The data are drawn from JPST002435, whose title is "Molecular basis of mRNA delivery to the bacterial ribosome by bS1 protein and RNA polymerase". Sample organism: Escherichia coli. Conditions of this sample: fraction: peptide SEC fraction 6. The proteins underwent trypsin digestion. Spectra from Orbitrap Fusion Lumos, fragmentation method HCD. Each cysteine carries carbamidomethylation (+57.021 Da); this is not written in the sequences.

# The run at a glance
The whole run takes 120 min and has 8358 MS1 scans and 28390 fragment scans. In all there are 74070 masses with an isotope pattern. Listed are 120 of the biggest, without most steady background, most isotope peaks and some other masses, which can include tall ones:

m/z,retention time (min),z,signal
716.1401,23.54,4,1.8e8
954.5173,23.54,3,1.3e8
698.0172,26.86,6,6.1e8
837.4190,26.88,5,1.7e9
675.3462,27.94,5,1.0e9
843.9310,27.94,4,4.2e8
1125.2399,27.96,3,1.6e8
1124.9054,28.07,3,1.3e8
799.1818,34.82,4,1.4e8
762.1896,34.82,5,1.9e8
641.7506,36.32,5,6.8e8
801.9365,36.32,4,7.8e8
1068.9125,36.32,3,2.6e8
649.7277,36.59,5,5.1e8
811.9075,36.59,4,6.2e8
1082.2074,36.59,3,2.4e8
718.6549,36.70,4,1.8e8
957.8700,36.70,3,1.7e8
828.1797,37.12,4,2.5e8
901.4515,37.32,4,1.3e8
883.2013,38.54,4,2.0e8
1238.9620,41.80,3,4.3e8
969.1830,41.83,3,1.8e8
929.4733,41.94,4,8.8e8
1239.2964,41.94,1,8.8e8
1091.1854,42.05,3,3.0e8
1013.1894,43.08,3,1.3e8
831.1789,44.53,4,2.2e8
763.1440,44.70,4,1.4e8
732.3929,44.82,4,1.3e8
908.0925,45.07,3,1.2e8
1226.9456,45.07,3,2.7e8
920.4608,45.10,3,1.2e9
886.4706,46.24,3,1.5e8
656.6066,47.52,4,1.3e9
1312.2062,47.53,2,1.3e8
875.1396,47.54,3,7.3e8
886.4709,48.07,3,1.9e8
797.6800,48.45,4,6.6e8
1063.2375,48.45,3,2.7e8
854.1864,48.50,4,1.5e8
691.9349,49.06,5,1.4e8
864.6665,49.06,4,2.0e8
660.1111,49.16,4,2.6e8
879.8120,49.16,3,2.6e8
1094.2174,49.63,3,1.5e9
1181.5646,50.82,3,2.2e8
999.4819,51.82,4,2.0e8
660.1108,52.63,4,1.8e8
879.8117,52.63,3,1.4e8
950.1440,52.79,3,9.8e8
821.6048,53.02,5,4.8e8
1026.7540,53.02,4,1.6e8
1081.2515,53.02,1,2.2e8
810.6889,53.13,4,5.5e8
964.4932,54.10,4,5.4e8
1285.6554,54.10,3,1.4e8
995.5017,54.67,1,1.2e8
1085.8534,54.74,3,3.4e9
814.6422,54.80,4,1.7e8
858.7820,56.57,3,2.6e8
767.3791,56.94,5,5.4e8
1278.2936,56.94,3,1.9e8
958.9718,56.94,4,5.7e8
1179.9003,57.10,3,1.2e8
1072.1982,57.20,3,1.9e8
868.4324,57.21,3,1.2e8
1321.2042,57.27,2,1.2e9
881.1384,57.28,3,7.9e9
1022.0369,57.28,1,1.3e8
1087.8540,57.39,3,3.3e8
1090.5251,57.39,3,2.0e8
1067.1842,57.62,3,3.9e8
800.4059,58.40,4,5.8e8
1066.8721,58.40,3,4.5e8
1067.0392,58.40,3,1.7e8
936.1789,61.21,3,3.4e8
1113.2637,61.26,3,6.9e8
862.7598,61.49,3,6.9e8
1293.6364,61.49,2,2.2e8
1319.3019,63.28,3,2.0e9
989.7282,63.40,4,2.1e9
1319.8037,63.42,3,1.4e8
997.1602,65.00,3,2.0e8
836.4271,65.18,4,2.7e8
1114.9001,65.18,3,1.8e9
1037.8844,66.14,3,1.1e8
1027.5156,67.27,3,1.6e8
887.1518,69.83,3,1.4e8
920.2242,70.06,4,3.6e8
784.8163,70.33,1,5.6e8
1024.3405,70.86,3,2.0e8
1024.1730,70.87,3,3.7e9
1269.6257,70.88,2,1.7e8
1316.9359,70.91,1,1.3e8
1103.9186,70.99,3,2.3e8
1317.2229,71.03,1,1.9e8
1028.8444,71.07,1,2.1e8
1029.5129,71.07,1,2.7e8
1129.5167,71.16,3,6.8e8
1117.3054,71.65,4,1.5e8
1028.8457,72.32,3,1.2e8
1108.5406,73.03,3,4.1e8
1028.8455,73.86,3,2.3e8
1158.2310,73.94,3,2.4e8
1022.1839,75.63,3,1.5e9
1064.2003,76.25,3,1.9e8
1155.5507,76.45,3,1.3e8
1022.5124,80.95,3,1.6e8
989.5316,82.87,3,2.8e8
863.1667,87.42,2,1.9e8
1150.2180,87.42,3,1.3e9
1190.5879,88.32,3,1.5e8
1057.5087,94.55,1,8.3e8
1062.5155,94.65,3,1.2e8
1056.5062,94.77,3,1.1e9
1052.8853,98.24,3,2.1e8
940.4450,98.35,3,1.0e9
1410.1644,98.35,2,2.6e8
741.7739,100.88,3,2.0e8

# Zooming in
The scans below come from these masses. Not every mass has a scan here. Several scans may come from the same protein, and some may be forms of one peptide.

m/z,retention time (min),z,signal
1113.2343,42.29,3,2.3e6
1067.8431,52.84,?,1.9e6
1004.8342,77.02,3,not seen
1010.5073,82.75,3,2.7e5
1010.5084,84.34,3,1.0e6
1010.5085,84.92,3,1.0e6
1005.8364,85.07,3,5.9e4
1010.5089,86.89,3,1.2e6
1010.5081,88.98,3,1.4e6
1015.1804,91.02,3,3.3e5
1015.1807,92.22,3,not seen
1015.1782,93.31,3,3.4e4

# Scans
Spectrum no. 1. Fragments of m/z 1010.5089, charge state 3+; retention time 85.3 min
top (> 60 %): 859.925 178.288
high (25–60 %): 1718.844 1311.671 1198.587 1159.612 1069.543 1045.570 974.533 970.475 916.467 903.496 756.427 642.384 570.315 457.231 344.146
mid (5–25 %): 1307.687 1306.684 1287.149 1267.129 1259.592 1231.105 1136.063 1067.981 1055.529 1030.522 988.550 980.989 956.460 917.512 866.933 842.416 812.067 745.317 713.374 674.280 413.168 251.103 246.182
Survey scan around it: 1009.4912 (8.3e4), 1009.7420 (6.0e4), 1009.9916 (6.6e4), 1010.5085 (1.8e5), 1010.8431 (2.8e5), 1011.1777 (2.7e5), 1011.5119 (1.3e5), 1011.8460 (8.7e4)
Candidates:
1. DDLLLE[Methyl]EGAVELPEGEFNAAFNPEAVVK [0.85]
Source protein: 3-mercaptopyruvate sulfurtransferase (sseA, P58388)
Ions assigned: y16++ (859.925) | y8 (903.496) | y9 (974.533) | b12 (1311.671) | y7 (756.427) | b4 (457.231) | y6 (642.384) | b3 (344.146) | y16 (1718.844) | y17++ (916.467) | b9 (970.475) | y10 (1045.570) | b10 (1069.543) | b5 (570.315) | b11 (1198.587) | y11 (1159.612) | y2 (246.182) | b7 (842.416) | b6 (713.374) | internal PEGE (413.168) | y24++ (1287.149) | y12 13C (1307.687) | internal PEGEFN (674.280) | y12 (1306.684) | y19++ (1030.522) | y18++ (980.989)

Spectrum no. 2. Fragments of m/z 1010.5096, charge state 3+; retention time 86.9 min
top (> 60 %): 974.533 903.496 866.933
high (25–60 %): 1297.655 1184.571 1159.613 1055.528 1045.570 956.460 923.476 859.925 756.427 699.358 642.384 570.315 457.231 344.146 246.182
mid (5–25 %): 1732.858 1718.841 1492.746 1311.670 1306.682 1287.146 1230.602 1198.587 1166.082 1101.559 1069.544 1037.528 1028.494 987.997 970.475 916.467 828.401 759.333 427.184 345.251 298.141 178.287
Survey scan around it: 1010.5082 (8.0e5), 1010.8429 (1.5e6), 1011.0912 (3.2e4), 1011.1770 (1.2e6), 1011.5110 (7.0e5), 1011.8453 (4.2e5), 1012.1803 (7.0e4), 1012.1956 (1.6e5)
The same precursor as scan 1, but 2 min later. A modification may sit on another residue here, which would move the fragments between the two sites. Recurring here: scan 1's y9, y10, y11, y12, y16, y16++, y17++ and y24++.
Candidates:
1. DDLLLEEGAVE[Methyl]LPEGEFNAAFNPEAVVK [0.55]
2. DDLLLEEGAVELPE[Methyl]GEFNAAFNPEAVVK [0.35]
Source protein: 3-mercaptopyruvate sulfurtransferase (sseA, P58388)
Ions assigned (best match): y9 (974.533) | y8 (903.496) | y6 (642.384) | b3 (344.146) | b9 (956.460) | y16++ (859.925) | y7 (756.427) | b4 (457.231) | y11 (1159.613) | y10 (1045.570) | b10 (1055.528) | b5 (570.315) | y2 (246.182) | b6 (699.358) | y12 (1306.682) | y18++ (987.997) | b11 (1198.587) | b12 (1311.670) | y19++ (1037.528) | y17++ (916.467) | y23++ (1230.602) | b7 (828.401) | y16 (1718.841) | y22++ (1166.082) | y14 (1492.746) | y3 (345.251) | y21++ (1101.559) | y24++ (1287.146) | internal PEA (298.141)

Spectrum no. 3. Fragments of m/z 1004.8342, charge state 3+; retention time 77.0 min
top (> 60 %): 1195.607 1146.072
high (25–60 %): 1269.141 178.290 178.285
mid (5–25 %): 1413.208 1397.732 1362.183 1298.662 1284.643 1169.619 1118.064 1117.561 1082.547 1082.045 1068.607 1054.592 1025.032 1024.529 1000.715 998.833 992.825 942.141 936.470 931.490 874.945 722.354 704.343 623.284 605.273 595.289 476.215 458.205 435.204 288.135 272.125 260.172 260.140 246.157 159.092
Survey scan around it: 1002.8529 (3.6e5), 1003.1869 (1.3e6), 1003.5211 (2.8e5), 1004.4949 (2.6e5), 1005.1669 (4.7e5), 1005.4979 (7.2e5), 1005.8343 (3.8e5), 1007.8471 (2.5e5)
Candidates: no peptide assigned

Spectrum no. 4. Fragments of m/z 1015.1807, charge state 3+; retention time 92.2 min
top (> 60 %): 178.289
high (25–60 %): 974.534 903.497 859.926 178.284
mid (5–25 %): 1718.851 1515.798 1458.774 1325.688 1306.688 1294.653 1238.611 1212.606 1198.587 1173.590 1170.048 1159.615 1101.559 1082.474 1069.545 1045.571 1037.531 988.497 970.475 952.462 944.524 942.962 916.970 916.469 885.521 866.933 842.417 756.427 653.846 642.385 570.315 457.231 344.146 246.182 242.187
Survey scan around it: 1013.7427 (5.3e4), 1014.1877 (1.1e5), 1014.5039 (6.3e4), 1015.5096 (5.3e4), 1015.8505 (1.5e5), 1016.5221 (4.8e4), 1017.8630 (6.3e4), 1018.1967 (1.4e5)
Candidates:
1. DDLLLE[Methyl]EGAVE[Methyl]LPEGEFNAAFNPEAVVK [0.45]
2. DDLLLEE[Methyl]GAVE[Methyl]LPEGEFNAAFNPEAVVK [0.45]
Source protein: 3-mercaptopyruvate sulfurtransferase (sseA, P58388)
Ions assigned (best match): y16++ (859.926) | y8 (903.497) | y9 (974.534) | b11 (1212.606) | b9 (970.475) | b10 (1069.545) | y7 (756.427) | y6 (642.385) | y17++ 13C (916.970) | b12 (1325.688) | b4 (457.231) | y10 (1045.571) | y16 (1718.851) | b3 (344.146) | y17++ (916.469) | b7 (842.417) | y11 (1159.615) | y2 (246.182) | y12 (1306.688) | y21++ (1101.559) | y19++ (1037.531) | b5 (570.315) | y12++ (653.846) | b9-H2O (952.462)

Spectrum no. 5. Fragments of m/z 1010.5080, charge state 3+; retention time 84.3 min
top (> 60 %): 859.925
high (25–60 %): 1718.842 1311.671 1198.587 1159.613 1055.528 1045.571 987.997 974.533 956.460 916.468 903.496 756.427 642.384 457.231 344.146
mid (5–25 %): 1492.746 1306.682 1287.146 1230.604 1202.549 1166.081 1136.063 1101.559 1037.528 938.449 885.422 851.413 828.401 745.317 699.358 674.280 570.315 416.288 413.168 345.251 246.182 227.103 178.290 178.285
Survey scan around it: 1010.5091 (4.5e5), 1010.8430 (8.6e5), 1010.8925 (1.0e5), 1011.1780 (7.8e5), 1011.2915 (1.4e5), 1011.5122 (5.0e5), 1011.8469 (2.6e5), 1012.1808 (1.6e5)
Same precursor as scan 1. A modification may sit on another residue here, which would move the fragments between the two sites. Recurring here: scan 1's y9, y10, y11, y12, y16, y16++, y17++ and y24++.
Candidates:
1. DDLLLEEGAVE[Methyl]LPEGEFNAAFNPEAVVK [0.90]
Source protein: 3-mercaptopyruvate sulfurtransferase (sseA, P58388)
Ions assigned: y16++ (859.925) | y9 (974.533) | y8 (903.496) | b10 (1055.528) | b12 (1311.671) | b9 (956.460) | b11 (1198.587) | y17++ (916.468) | y16 (1718.842) | y6 (642.384) | y7 (756.427) | b3 (344.146) | y18++ (987.997) | b4 (457.231) | y11 (1159.613) | y10 (1045.571) | y2 (246.182) | y12 (1306.682) | b6 (699.358) | b5 (570.315) | y19++ (1037.528) | b7 (828.401) | internal PEGE (413.168) | y16-NH3++ (851.413) | y22++ (1166.081) | b8 (885.422) | y21++ (1101.559) | y23++ (1230.604) | y14 (1492.746) | b9-H2O (938.449) | internal PEGEFN (674.280) | y3 (345.251) | y4 (416.288) | internal PE (227.103) | y24++ (1287.146)

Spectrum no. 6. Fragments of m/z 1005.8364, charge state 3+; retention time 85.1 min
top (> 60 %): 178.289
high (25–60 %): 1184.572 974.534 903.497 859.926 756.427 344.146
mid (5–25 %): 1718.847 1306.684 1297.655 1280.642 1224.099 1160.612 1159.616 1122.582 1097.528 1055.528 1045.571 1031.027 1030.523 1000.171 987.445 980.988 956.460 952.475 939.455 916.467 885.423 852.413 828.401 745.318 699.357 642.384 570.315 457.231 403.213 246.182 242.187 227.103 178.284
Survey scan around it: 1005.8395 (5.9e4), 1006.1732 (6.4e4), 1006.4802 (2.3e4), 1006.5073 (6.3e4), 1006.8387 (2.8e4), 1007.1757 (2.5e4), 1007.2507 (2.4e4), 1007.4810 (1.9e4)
Compared with scan 5, the neutral mass is about 14.01 Da lighter. Recurring here: scan 5's y8, y9, y10, y11, y12, y16, y16++ and y17++. Moved by the same mass, divided by the ion's charge: scan 5's b11 to 1184.572, b12 to 1297.655, y18++ to 980.988, y19++ to 1030.523.
Candidates:
1. DDLLLEEGAVELPEGEFNAAFNPEAVVK [0.99]
Source protein: 3-mercaptopyruvate sulfurtransferase (sseA, P58388)
Ions assigned: y16++ (859.926) | y8 (903.497) | y9 (974.534) | b11 (1184.572) | y7 (756.427) | b3 (344.146) | y17++ (916.467) | b10 (1055.528) | b9 (956.460) | b5 (570.315) | b4 (457.231) | b12 (1297.655) | y6 (642.384) | y10 (1045.571) | y19++ 13C (1031.027) | y2 (246.182) | y12 (1306.684) | y16 (1718.847) | y18++ (980.988) | b7 (828.401) | y11 13C (1160.612) | b8 (885.423) | b6 (699.357) | y11 (1159.616) | y19++ (1030.523) | internal PE (227.103)

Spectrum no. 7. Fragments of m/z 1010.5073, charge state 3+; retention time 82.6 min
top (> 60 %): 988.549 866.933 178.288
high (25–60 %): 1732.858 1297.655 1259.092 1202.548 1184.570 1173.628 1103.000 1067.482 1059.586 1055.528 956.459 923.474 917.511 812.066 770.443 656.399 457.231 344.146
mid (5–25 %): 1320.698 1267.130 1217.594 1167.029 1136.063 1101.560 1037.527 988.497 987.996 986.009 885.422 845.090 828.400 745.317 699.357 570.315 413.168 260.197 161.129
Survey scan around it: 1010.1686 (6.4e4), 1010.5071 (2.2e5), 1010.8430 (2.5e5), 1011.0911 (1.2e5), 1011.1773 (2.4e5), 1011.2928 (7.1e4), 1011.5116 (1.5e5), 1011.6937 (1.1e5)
Candidates: unknown

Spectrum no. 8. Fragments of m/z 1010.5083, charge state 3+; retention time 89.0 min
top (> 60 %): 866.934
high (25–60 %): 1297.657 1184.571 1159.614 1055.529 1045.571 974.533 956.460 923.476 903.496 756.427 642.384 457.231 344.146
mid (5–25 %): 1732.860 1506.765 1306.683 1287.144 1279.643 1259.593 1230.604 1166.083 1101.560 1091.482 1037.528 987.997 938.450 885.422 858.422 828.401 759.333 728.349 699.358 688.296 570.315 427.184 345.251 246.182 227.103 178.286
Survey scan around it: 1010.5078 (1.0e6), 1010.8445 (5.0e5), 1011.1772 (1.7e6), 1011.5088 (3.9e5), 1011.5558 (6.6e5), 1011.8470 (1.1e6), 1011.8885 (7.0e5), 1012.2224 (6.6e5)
The same precursor as scan 5, but 5 min later. A modification may sit on another residue here, which would move the fragments between the two sites. Shared peaks include that scan's y11, y12, y18++, y19++, y21++, y22++, y23++ and y24++.
Candidates:
1. DDLLLEEGAVELPEGE[Methyl]FNAAFNPEAVVK [0.80]
2. DDLLLEEGAVELPE[Methyl]GEFNAAFNPEAVVK [0.10]
Source protein: 3-mercaptopyruvate sulfurtransferase (sseA, P58388)
Ions assigned (best match): y16++ (866.934) | y8 (903.496) | y9 (974.533) | b9 (956.460) | b12 (1297.657) | b3 (344.146) | b10 (1055.529) | b11 (1184.571) | y7 (756.427) | y6 (642.384) | b4 (457.231) | y11 (1159.614) | y17++ (923.476) | y10 (1045.571) | y16 (1732.860) | y2 (246.182) | y19++ (1037.528) | y12 (1306.683) | b5 (570.315) | y18++ (987.997) | b6 (699.358) | b7 (828.401) | b8 (885.422) | y21++ (1101.560) | internal PEGE[Methyl]FN (688.296) | y22++ (1166.083) | y23++ (1230.604) | y16-NH3++ (858.422) | y3 (345.251) | internal PE (227.103) | internal PEGE[Methyl] (427.184) | y14 (1506.765) | b12-H2O (1279.643) | y24++ (1287.144) | b9-H2O (938.450)

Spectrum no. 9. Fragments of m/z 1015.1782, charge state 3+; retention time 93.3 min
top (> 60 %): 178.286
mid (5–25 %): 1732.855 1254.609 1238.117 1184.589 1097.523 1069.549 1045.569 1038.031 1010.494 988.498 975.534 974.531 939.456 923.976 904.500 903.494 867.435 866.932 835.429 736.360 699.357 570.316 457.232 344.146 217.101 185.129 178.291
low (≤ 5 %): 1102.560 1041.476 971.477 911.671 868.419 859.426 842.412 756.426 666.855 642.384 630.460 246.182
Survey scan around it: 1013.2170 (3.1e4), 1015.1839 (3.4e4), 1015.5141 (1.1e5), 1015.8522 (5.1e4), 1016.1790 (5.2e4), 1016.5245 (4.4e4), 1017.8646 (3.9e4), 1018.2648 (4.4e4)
Candidates:
1. DDLLLEE[Methyl]GAVELPE[Methyl]GEFNAAFNPEAVVK [0.20]
2. DDLLLEE[Methyl]GAVELPEGE[Methyl]FNAAFNPEAVVK [0.20]
Source protein: 3-mercaptopyruvate sulfurtransferase (sseA, P58388), if the peptide is right
Ions assigned (best match): y16++ 13C (867.435) | y16++ (866.932) | b3 (344.146) | y9 (974.531) | b4 (457.232) | b10 (1069.549) | b6 (699.357) | b5 (570.316) | y10 (1045.569) | y16 (1732.855) | y8 (903.494) | y7 (756.426) | y6 (642.384) | y2 (246.182) | b7 (842.412)

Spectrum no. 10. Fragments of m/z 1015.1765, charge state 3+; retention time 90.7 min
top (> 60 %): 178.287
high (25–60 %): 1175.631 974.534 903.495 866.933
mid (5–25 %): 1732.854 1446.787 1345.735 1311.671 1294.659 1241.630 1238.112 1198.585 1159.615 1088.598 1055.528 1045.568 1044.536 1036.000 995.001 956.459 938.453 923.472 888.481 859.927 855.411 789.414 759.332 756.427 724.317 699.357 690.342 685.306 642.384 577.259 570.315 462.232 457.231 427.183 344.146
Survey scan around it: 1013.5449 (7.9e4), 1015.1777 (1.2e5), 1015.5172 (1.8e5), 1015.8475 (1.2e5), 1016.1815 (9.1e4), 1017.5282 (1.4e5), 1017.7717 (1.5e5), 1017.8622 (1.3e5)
Candidates:
1. DDLLLEEGAVE[Methyl]LPE[Methyl]GEFNAAFNPEAVVK [0.45]
2. DDLLLEEGAVE[Methyl]LPEGE[Methyl]FNAAFNPEAVVK [0.45]
Source protein: 3-mercaptopyruvate sulfurtransferase (sseA, P58388)
Ions assigned (best match): y16++ (866.933) | y9 (974.534) | y8 (903.495) | y11 (1159.615) | b12 (1311.671) | b3 (344.146) | b11 (1198.585) | b10 (1055.528) | b4 (457.231) | b9 (956.459) | y7 (756.427) | y16 (1732.854) | y6 (642.384) | y10 (1045.568) | y18++ (995.001) | y17++ (923.472) | b5 (570.315) | b6 (699.357) | internal PE[Methyl]GE (427.183) | y19++ (1044.536) | b9-H2O (938.453)

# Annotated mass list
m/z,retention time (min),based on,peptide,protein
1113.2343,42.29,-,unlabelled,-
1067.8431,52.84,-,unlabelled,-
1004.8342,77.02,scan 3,unlabelled,-
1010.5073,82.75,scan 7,unlabelled,-
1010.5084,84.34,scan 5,DDLLLEEGAVE[Methyl]LPEGEFNAAFNPEAVVK,sseA
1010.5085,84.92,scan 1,DDLLLE[Methyl]EGAVELPEGEFNAAFNPEAVVK,sseA
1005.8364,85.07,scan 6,DDLLLEEGAVELPEGEFNAAFNPEAVVK,sseA
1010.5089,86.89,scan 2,DDLLLEEGAVE[Methyl]LPEGEFNAAFNPEAVVK (site uncertain),sseA
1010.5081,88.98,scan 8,DDLLLEEGAVELPEGE[Methyl]FNAAFNPEAVVK (site uncertain),sseA
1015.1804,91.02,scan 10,DDLLLEEGAVE[Methyl]LPE[Methyl]GEFNAAFNPEAVVK (site uncertain),sseA
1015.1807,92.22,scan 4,DDLLLE[Methyl]EGAVE[Methyl]LPEGEFNAAFNPEAVVK (site uncertain),sseA
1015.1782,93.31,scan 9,DDLLLEE[Methyl]GAVELPE[Methyl]GEFNAAFNPEAVVK (only a guess),"sseA, if the peptide is right"